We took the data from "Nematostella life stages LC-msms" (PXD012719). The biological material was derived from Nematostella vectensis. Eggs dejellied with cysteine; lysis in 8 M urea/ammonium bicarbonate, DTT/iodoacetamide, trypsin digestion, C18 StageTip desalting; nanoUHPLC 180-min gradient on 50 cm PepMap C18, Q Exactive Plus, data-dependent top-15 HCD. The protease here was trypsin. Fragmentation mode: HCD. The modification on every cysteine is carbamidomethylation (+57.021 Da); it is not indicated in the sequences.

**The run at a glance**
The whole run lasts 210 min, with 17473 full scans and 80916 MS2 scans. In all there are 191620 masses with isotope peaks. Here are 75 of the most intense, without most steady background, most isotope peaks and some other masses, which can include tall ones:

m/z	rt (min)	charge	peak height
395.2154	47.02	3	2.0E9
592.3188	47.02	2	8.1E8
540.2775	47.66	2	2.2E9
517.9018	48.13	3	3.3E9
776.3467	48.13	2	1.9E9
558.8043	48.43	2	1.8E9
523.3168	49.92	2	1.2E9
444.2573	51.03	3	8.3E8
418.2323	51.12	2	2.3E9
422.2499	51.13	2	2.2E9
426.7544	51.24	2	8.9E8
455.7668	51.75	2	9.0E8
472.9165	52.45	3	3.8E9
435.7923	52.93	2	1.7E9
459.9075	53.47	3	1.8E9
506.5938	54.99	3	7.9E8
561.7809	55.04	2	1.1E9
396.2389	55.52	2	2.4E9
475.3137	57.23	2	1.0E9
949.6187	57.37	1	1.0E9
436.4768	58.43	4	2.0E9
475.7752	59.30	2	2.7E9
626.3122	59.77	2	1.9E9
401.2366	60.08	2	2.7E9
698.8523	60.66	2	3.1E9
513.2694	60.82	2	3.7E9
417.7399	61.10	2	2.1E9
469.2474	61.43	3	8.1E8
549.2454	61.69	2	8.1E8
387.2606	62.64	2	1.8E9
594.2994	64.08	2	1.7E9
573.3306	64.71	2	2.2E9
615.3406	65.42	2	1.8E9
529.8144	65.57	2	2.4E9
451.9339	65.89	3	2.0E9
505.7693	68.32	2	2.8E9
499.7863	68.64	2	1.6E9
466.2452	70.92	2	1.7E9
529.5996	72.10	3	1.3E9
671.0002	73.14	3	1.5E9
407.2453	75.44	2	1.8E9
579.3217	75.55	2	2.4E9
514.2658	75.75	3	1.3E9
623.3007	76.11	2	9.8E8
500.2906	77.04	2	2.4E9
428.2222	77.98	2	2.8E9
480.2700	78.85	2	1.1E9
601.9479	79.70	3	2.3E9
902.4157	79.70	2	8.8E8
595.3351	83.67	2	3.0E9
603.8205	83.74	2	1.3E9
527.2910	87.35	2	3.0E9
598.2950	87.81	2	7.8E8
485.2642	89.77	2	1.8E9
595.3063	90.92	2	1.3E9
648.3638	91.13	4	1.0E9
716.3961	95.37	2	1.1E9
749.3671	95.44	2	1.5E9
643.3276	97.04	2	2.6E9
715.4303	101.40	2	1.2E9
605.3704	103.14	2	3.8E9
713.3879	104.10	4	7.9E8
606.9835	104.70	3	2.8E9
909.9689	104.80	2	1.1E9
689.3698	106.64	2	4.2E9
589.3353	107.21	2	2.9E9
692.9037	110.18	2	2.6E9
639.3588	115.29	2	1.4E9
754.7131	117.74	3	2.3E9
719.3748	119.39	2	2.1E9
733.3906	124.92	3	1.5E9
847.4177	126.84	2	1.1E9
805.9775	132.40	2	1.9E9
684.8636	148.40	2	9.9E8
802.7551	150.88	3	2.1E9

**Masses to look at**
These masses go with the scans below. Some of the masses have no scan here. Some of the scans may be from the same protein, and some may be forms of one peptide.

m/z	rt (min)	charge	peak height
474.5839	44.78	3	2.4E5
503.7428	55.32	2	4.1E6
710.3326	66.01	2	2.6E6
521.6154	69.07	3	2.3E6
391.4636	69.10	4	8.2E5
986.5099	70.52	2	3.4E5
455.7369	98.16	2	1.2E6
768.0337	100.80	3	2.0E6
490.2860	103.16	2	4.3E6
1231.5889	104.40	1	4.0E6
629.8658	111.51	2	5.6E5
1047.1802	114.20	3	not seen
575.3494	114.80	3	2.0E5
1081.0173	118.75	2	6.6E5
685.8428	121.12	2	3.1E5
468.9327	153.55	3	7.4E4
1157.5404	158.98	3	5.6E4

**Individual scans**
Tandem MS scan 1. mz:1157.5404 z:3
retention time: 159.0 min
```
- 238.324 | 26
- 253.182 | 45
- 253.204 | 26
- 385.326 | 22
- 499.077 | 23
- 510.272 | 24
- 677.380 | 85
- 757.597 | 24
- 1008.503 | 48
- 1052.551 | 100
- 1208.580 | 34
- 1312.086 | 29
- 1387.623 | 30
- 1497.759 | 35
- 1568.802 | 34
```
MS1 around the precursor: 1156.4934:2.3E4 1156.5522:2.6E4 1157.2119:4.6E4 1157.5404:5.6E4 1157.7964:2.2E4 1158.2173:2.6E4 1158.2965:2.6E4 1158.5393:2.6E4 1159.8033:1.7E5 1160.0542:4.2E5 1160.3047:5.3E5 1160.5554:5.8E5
Peaks accounted for: 677.380 y6, 1052.551 y9, 1497.759 y13, 1568.802 y14, 1312.086 y24-NH3^2
Interpretation: GYGFIEYEN(deam)QQSANDAIASMNLFDLGGQFLR selected as M+1
Estimated confidence: 20%
Other candidates: GYGFIEYENQQSAN(deam)DAIASMNLFDLGGQFLR selected as M+1 (prob. 20%); GYGFIEYENQQSANDAIASMNLFDLGGQFLR selected as M+2 (prob. 10%); GYGFIEYENQ(deam)QSANDAIASMNLFDLGGQFLR selected as M+1 (prob. 5%)

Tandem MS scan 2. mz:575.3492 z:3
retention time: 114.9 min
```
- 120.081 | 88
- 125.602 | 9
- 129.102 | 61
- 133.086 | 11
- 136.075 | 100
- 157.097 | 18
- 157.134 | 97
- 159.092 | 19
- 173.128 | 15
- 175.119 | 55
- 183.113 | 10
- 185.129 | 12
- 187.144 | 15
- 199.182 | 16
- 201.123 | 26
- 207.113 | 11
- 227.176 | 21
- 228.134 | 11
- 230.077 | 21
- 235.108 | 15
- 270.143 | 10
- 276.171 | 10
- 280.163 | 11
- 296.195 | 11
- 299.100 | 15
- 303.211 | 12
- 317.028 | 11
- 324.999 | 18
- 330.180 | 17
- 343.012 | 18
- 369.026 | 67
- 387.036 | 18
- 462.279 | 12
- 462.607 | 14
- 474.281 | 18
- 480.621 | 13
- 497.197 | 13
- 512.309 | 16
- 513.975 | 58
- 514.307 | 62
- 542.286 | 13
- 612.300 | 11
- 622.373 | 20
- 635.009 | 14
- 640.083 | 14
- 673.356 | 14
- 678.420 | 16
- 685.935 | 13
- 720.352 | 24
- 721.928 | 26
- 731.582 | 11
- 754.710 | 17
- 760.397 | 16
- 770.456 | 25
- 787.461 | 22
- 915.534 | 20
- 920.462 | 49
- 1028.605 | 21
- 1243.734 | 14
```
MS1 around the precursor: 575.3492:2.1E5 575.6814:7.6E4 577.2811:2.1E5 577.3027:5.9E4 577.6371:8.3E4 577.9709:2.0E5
Peaks accounted for: 175.119 y1, 303.211 y2, 787.461 y6, 915.534 y7, 1028.605 y8, 678.420 y11^2, 721.928 y12^2, 770.456 y13^2, 513.975 y13^3, 185.129 b2, 157.134 a2, 512.309 internal PSLTI, 514.307 y13^3 isotope
Interpretation: ALPSLTIIQEELLKR
Estimated confidence: 99%

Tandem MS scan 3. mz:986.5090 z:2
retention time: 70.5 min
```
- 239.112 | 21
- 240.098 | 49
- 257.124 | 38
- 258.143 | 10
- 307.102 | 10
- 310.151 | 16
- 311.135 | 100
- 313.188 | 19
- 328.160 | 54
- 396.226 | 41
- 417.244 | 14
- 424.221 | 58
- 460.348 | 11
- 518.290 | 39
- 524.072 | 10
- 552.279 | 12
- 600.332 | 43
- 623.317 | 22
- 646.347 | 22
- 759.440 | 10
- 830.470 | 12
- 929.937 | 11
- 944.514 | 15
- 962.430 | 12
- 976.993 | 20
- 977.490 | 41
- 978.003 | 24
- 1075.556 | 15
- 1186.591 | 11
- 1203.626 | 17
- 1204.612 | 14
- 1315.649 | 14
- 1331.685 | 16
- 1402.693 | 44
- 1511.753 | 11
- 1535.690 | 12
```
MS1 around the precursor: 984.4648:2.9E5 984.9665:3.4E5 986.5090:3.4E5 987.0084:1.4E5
Peaks accounted for: 417.244 y4, 518.290 y5, 646.347 y6, 759.440 y7, 830.470 y8, 944.514 y9, 1075.556 y10, 1203.626 y11, 1331.685 y12, 1402.693 y13, 257.124 b2, 328.160 b3, 258.143 y2-NH3, 1186.591 y11-NH3, 239.112 b2-H2O, 240.098 b2-NH3, 310.151 b3-H2O, 311.135 b3-NH3, 424.221 b4-NH3, 552.279 b5-NH3, 623.317 b6-NH3, 976.993 precursor-H2O^2, 977.490 precursor-NH3^2, 313.188 internal QAL
Interpretation: QQALQAQQMNALQTAAQK selected as M+1
Estimated confidence: 99%

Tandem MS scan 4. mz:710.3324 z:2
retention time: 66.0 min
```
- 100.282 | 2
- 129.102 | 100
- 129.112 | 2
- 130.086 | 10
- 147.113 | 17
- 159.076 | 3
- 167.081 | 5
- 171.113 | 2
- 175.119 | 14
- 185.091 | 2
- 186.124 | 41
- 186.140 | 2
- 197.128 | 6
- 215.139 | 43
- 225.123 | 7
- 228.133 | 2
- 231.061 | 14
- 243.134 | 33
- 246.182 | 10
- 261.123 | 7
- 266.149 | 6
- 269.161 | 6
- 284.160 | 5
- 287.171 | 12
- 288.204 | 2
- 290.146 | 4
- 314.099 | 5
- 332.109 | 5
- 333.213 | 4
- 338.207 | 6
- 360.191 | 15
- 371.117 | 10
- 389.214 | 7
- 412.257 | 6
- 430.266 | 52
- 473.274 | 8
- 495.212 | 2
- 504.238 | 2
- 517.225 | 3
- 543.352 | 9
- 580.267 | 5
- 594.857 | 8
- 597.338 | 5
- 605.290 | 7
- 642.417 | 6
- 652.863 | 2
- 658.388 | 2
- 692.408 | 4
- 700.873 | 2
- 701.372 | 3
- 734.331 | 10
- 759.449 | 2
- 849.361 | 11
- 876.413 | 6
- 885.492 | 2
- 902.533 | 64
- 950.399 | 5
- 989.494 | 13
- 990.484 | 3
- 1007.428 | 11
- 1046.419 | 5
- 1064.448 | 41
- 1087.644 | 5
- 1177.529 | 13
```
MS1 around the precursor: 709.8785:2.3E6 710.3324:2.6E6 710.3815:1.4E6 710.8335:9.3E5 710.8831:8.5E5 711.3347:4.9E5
Peaks accounted for: 175.119 y1, 290.146 y2, 389.214 y3, 504.238 y4, 605.290 y5, 734.331 y6, 849.361 y7, 950.399 y8, 1007.428 y9, 1064.448 y10, 1177.529 y11, 243.134 b2, 495.212 y9-H2O^2, 580.267 y11-H2O^2, 225.123 b2-H2O, 338.207 b3-H2O, 215.139 a2, 228.133 internal LGG, 129.112 R immonium
Interpretation: ELLGGTDETDVDR
Estimated confidence: 99%

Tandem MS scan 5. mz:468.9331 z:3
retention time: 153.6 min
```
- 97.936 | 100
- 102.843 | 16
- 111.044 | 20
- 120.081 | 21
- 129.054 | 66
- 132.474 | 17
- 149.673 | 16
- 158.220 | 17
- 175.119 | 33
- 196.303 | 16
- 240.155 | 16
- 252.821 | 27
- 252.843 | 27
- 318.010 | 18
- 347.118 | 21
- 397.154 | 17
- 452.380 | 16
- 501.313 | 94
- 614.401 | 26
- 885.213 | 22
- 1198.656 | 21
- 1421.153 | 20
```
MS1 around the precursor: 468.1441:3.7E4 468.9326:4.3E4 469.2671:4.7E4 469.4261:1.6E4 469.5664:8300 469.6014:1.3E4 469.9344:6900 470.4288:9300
Peaks accounted for: 175.119 y1, 501.313 y4, 614.401 y5, 347.118 b2, 120.081 F immonium
Interpretation: CWIFALLNVIR
Estimated confidence: 90%

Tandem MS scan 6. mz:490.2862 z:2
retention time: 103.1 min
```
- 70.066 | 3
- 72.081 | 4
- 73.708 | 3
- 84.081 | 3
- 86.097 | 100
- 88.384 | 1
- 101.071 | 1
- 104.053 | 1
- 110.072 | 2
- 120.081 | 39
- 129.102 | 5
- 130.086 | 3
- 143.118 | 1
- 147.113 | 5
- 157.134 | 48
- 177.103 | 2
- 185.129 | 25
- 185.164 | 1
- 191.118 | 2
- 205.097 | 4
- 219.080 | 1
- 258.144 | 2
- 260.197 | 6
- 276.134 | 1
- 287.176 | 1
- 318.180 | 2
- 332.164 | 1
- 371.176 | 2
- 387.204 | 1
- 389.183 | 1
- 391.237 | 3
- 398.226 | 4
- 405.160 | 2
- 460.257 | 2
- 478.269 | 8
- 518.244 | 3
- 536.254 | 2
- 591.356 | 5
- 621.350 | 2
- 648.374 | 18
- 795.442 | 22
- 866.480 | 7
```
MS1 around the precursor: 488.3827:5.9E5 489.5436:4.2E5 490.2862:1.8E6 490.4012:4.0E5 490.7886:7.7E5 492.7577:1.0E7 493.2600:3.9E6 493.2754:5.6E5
Peaks accounted for: 147.113 y1, 260.197 y2, 391.237 y3, 478.269 y4, 591.356 y5, 648.374 y6, 795.442 y7, 398.226 y7^2, 866.480 y8, 185.129 b2, 129.102 y1-H2O, 130.086 y1-NH3, 460.257 y4-H2O, 287.176 y5-H2O^2, 157.134 a2, 177.103 internal FG-CO, 205.097 internal FG, 219.080 internal SM, 258.144 internal GLS, 276.134 internal AFG, 318.180 internal FGL, 332.164 internal LSM, 389.183 internal GLSM, 84.081 K-NH3 immonium, 86.097 L/I immonium, 104.053 M immonium, 120.081 F immonium
Interpretation: LAFGLSMLK
Estimated confidence: 99%

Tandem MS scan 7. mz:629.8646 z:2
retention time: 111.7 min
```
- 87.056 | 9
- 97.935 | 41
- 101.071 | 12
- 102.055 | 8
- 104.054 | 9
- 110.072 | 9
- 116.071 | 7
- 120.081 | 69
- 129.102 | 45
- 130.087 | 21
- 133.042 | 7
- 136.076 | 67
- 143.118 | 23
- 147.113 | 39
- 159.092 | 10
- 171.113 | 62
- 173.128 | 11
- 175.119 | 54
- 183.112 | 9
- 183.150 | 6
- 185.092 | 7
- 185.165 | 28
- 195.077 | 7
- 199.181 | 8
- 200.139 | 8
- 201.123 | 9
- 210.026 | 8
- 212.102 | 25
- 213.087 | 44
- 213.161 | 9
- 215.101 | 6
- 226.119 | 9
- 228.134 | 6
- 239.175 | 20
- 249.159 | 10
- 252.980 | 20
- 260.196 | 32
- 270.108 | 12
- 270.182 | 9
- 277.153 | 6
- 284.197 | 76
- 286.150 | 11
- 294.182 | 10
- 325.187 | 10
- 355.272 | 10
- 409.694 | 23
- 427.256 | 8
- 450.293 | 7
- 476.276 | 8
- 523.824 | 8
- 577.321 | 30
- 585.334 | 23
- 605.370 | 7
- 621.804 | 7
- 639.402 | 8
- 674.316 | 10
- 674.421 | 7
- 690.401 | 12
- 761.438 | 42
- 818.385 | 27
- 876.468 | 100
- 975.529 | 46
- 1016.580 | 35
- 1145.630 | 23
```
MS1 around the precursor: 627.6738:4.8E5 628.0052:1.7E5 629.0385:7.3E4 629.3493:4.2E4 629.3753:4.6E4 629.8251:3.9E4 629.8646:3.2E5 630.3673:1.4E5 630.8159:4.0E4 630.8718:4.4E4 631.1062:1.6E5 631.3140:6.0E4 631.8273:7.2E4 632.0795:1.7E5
Peaks accounted for: 147.113 y1, 260.196 y2, 476.276 y4, 577.321 y5, 690.401 y6, 761.438 y7, 876.468 y8, 975.529 y9, 1145.630 y11, 171.113 b2, 284.197 b3, 129.102 y1-H2O, 130.087 y1-NH3, 143.118 a2, 270.182 internal GLV
Interpretation: IGLVDAITTDLK
Estimated confidence: 99%

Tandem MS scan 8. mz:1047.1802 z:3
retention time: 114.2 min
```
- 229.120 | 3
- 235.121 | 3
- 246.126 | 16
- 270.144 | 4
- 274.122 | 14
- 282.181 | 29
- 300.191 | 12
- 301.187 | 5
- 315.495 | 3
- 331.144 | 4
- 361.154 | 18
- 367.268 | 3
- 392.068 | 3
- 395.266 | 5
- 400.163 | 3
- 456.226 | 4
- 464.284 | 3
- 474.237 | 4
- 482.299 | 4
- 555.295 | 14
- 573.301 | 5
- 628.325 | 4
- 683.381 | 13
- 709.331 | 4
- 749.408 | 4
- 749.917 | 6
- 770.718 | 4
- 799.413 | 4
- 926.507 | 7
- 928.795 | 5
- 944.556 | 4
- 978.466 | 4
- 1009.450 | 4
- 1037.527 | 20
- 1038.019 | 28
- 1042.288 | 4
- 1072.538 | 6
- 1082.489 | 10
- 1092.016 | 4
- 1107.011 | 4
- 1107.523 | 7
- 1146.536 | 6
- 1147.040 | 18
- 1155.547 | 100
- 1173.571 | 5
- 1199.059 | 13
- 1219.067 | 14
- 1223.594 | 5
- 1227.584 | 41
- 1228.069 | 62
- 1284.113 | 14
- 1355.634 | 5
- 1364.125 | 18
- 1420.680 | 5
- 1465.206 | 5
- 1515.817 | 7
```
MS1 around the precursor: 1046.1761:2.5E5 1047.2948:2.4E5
Peaks accounted for: 555.295 y4, 683.381 y5, 926.507 y7, 1107.011 y17^2, 1155.547 y18^2, 1199.059 y19^2, 1227.584 y20^2, 1284.113 y21^2, 1364.125 y22^2, 1420.680 y23^2, 300.191 b3, 573.301 b5, 1146.536 y18-H2O^2, 1147.040 y18-NH3^2, 1219.067 y20-NH3^2, 1355.634 y22-NH3^2, 282.181 b3-H2O, 395.266 b4-H2O, 246.126 internal IC-CO, 274.122 internal IC, 331.144 internal CIG, 361.154 internal SIC, 474.237 internal SICI
Interpretation: IVSICIGSPPANFTWEYYDKDKNFFK
Estimated confidence: 90%

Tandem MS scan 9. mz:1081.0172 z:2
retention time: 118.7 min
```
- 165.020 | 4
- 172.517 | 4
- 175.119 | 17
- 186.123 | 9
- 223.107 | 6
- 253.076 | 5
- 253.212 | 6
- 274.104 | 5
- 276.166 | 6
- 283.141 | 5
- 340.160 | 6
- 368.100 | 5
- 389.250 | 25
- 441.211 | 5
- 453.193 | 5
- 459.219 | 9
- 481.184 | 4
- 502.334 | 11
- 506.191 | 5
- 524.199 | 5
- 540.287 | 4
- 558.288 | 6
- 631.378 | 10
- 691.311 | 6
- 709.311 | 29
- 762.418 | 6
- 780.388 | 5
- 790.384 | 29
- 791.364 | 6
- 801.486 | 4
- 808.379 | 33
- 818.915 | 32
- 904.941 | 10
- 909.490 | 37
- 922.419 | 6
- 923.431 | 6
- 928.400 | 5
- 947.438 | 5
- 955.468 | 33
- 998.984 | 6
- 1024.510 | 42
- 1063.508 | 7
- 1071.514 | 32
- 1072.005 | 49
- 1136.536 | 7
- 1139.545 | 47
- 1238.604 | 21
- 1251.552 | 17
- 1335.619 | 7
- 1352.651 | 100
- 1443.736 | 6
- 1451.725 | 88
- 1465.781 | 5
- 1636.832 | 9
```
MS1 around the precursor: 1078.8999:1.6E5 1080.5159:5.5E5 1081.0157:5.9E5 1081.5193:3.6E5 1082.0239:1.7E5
Peaks accounted for: -
Interpretation: unassigned

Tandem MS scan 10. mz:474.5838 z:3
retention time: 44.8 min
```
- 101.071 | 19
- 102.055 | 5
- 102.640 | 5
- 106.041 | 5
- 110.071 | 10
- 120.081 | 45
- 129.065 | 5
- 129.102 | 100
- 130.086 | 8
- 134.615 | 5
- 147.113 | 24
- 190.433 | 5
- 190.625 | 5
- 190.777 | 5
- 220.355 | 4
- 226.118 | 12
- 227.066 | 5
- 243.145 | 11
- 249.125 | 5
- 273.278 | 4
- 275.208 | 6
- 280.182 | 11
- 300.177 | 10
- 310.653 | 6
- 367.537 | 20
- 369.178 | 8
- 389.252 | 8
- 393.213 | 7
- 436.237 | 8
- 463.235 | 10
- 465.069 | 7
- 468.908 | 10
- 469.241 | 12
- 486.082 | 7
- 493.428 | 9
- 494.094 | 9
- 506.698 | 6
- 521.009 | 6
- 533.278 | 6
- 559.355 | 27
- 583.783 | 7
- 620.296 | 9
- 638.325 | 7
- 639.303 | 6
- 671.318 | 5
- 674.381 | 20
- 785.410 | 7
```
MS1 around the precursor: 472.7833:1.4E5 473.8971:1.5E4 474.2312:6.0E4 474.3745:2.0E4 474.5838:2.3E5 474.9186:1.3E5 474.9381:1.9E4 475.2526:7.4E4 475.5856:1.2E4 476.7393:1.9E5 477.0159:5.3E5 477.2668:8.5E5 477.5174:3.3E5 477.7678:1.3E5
Peaks accounted for: 147.113 y1, 275.208 y2, 389.252 y3, 559.355 y5, 280.182 y5^2, 674.381 y6, 533.278 b4, 620.296 b5, 310.653 b5^2, 638.325 b11^2, 129.102 y1-H2O, 130.086 y1-NH3, 785.410 y7-NH3, 393.213 y7-NH3^2, 436.237 y8-H2O^2, 120.081 b2-H2O^2, 369.178 b3-NH3, 468.908 precursor-NH3^3, 243.145 internal NK, 101.071 Q immonium, 102.055 E immonium, 469.241 precursor-NH3^3 isotope
Interpretation: KQEFSQDGINKK
Estimated confidence: 99%

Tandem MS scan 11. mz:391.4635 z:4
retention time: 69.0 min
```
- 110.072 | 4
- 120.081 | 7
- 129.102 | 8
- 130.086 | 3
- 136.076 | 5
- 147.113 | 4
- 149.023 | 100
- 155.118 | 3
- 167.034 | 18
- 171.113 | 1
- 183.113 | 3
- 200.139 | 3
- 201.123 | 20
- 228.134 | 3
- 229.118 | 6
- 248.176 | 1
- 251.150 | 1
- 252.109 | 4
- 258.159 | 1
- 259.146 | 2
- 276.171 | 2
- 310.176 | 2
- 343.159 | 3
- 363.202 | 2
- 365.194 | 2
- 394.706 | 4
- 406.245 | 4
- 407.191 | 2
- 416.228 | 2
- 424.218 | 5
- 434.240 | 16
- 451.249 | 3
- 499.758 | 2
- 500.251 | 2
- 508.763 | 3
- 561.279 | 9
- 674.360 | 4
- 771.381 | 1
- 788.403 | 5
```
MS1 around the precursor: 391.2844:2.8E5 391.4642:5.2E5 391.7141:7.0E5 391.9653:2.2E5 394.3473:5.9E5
Peaks accounted for: 147.113 y1, 310.176 y2, 424.218 y3, 561.279 y4, 674.360 y5, 788.403 y6, 394.706 y6^2, 451.249 y7^2, 508.763 y8^2, 276.171 b2, 363.202 b3, 434.240 b4, 129.102 y1-H2O, 130.086 y1-NH3, 407.191 y3-NH3, 771.381 y6-NH3, 499.758 y8-H2O^2, 500.251 y8-NH3^2, 258.159 b2-H2O, 259.146 b2-NH3, 416.228 b4-H2O, 248.176 a2, 406.245 a4, 343.159 internal DLN, 365.194 internal NIH, 110.072 H immonium, 120.081 F immonium, 136.076 Y immonium
Interpretation: KFSALDLNIHNYK
Estimated confidence: 99%

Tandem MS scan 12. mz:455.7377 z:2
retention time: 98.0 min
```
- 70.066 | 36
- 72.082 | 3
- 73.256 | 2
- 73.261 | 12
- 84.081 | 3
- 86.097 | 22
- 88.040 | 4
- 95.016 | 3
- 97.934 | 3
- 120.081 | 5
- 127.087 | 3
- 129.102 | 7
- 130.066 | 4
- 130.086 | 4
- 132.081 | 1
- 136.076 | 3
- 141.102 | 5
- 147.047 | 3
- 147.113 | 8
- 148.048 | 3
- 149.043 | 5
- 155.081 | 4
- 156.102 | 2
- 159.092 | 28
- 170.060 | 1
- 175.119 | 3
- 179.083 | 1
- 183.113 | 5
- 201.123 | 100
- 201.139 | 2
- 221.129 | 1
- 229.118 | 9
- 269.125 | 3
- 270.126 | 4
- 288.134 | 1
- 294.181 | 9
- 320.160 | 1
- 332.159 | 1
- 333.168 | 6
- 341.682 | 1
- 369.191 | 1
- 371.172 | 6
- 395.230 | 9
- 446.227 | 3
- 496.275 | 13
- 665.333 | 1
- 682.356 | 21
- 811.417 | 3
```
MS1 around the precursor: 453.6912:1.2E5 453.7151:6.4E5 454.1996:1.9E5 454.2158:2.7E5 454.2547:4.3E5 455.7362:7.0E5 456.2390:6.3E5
Peaks accounted for: 147.113 y1, 294.181 y2, 395.230 y3, 496.275 y4, 682.356 y5, 341.682 y5^2, 229.118 b2, 129.102 y1-H2O, 130.086 y1-NH3, 665.333 y5-NH3, 333.168 y5-NH3^2, 88.040 a1, 201.123 a2, 270.126 internal WT-H2O, 288.134 internal WT, 84.081 K-NH3 immonium, 86.097 L/I immonium, 120.081 F immonium, 159.092 W immonium
Interpretation: DLWTTFK
Estimated confidence: 99%

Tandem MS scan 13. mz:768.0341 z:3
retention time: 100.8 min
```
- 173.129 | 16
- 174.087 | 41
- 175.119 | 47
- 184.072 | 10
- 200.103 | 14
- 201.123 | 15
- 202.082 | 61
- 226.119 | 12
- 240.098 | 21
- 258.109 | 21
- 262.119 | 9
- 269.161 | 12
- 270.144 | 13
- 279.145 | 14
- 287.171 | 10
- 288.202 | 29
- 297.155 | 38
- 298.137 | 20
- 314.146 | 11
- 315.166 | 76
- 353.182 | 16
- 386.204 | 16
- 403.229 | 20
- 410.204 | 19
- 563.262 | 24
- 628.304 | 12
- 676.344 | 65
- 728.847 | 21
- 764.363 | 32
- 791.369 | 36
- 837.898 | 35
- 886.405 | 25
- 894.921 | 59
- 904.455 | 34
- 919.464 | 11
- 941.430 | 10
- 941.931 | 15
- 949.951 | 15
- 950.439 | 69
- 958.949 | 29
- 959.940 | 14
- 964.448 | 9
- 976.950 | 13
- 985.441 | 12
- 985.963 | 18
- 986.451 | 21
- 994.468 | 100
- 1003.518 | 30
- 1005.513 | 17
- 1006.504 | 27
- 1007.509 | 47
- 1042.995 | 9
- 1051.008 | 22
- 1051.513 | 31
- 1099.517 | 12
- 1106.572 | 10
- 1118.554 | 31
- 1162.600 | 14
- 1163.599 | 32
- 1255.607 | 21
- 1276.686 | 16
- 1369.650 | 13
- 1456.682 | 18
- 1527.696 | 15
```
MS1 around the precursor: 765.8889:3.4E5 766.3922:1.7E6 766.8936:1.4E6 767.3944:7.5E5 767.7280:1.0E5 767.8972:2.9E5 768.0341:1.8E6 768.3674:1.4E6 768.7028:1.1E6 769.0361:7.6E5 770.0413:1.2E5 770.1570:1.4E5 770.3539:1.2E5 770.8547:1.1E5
Peaks accounted for: 175.119 y1, 403.229 y3, 563.262 y4, 676.344 y5, 791.369 y6, 904.455 y7, 1003.518 y8, 1118.554 y9, 1255.607 y10, 1369.650 y11, 1456.682 y12, 728.847 y12^2, 764.363 y13^2, 837.898 y14^2, 894.921 y15^2, 958.949 y16^2, 994.468 y17^2, 1051.008 y18^2, 202.082 b2, 315.166 b3, 386.204 b4, 628.304 b6, 950.439 b17^2, 886.405 y15-NH3^2, 949.951 y16-H2O^2, 985.963 y17-NH3^2, 184.072 b2-H2O, 297.155 b3-H2O, 298.137 b3-NH3, 941.430 b17-H2O^2, 941.931 b17-NH3^2, 174.087 a2, 287.171 a3, 173.129 internal SL-CO, 200.103 internal AQ, 201.123 internal SL, 262.119 internal NF, 314.146 internal AQN, 1051.513 y18^2 isotope
Interpretation: NSLAQNFASNHDVLDLCIDR
Estimated confidence: 99%

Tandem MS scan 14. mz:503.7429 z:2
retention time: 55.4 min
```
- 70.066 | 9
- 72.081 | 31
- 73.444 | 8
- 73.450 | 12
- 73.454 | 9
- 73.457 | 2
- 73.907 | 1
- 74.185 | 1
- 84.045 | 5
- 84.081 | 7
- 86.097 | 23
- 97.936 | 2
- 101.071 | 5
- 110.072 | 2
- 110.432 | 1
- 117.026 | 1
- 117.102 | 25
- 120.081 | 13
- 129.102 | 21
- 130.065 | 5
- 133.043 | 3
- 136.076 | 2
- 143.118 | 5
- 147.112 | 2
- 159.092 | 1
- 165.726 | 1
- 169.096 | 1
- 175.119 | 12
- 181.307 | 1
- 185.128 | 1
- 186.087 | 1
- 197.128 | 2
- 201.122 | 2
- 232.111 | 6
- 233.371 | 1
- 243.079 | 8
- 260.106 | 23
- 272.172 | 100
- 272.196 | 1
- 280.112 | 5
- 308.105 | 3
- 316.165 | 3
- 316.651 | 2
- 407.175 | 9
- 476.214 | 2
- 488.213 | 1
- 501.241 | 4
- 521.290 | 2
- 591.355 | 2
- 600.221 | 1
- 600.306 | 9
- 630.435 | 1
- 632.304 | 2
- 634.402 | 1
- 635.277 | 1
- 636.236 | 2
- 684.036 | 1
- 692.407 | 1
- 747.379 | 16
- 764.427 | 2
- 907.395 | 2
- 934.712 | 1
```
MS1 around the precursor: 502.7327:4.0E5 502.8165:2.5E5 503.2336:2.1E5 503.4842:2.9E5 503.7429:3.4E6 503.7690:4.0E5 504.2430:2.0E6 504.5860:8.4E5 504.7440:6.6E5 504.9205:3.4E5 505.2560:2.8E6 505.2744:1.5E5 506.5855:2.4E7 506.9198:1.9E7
Peaks accounted for: 175.119 y1, 272.172 y2, 501.241 y4, 600.306 y5, 747.379 y6, 260.106 b2, 407.175 b3, 232.111 a2, 280.112 internal CF-CO, 308.105 internal CF, 476.214 internal FVND, 70.066 P immonium, 72.081 V immonium, 120.081 F immonium, 133.043 C(cam) immonium
Interpretation: VCFVNDPR
Estimated confidence: 99%

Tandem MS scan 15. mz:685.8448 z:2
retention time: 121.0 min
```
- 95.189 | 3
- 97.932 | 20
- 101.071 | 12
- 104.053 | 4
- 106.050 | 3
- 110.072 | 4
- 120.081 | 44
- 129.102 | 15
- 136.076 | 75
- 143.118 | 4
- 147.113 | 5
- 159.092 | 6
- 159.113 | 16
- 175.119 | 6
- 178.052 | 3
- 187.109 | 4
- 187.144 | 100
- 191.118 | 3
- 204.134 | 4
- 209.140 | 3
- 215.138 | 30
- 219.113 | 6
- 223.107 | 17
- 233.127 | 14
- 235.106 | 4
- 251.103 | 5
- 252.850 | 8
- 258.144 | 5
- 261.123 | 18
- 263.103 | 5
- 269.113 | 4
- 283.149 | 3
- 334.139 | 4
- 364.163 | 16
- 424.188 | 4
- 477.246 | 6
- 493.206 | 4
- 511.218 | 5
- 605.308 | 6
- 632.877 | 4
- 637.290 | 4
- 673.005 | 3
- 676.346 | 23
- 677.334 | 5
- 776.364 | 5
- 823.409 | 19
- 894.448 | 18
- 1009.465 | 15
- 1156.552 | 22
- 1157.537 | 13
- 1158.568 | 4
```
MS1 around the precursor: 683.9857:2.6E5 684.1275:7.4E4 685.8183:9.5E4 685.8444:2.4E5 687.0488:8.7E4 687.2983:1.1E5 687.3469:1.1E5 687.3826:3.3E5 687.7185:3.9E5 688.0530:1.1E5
Peaks accounted for: 147.113 y1, 204.134 y2, 364.163 y3, 477.246 y4, 605.308 y5, 676.346 y6, 823.409 y7, 1009.465 y9, 1156.552 y10, 215.138 b2, 894.448 b8, 129.102 y1-H2O, 187.109 y2-NH3, 187.144 a2, 677.334 precursor-NH3^2, 191.118 internal AF-CO, 219.113 internal AF, 235.106 internal FD-CO, 263.103 internal FD, 334.139 internal FDA, 101.071 Q immonium, 120.081 F immonium
Interpretation: TIFDAFAQLCGK
Estimated confidence: 99%

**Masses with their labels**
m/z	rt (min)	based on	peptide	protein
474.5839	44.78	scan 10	KQEFSQDGINKK	Glucosidase 2 subunit beta (A7SJQ2)
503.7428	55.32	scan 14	VCFVNDPR	Bleomycin hydrolase (A7RM23)
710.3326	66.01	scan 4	ELLGGTDETDVDR	Glucosidase 2 subunit beta (A7SJQ2)
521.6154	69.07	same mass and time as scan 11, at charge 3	KFSALDLNIHNYK	Bleomycin hydrolase (A7RM23)
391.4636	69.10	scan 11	KFSALDLNIHNYK	Bleomycin hydrolase (A7RM23)
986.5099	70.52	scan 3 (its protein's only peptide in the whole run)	QQALQAQQMNALQTAAQK selected as M+1	RRM domain-containing protein (A7RQK4) (rests on one peptide)
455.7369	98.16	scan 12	DLWTTFK	Glucosidase 2 subunit beta (A7SJQ2)
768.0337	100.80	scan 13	NSLAQNFASNHDVLDLCIDR	Bleomycin hydrolase (A7RM23)
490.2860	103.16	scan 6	LAFGLSMLK	Bleomycin hydrolase (A7RM23)
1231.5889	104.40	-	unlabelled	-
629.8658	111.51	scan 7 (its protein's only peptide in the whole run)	IGLVDAITTDLK	Peptidase S49 domain-containing protein (A7SVI5) (rests on one peptide)
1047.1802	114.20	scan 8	IVSICIGSPPANFTWEYYDKDKNFFK	Bleomycin hydrolase (A7RM23)
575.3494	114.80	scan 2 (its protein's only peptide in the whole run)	ALPSLTIIQEELLKR	RRM domain-containing protein (A7RQK4) (rests on one peptide)
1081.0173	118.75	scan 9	unlabelled	-
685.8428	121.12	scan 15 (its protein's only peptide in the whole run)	TIFDAFAQLCGK	Inositol-tetrakisphosphate 1-kinase (A7SIB4) (rests on one peptide)
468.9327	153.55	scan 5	CWIFALLNVIR	Bleomycin hydrolase (A7RM23)
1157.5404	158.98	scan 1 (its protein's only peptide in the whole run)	GYGFIEYEN(deam)QQSANDAIASMNLFDLGGQFLR selected as M+1 (only a guess)	RRM domain-containing protein (A7RQK4), if the peptide is right (rests on one peptide)

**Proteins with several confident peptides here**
- Scans 2 and 3: 2 peptides of RRM domain-containing protein (NEMVEDRAFT_v1g89765, A7RQK4). These scans cover residues 8-22 and 39-56 of its 504 residues. Scan 1 may belong here too.
- Scans 4, 10 and 12: 3 peptides of Glucosidase 2 subunit beta (NEMVEDRAFT_v1g245724, A7SJQ2). These scans cover residues 150-161, 260-272 and 276-282 of its 532 residues.
- Scans 5, 6, 8, 11, 13 and 14: 6 peptides of Bleomycin hydrolase (NEMVEDRAFT_v1g86594, A7RM23). These scans cover residues 28-47, 76-86, 222-247, 271-278 and 336-357 of its 474 residues.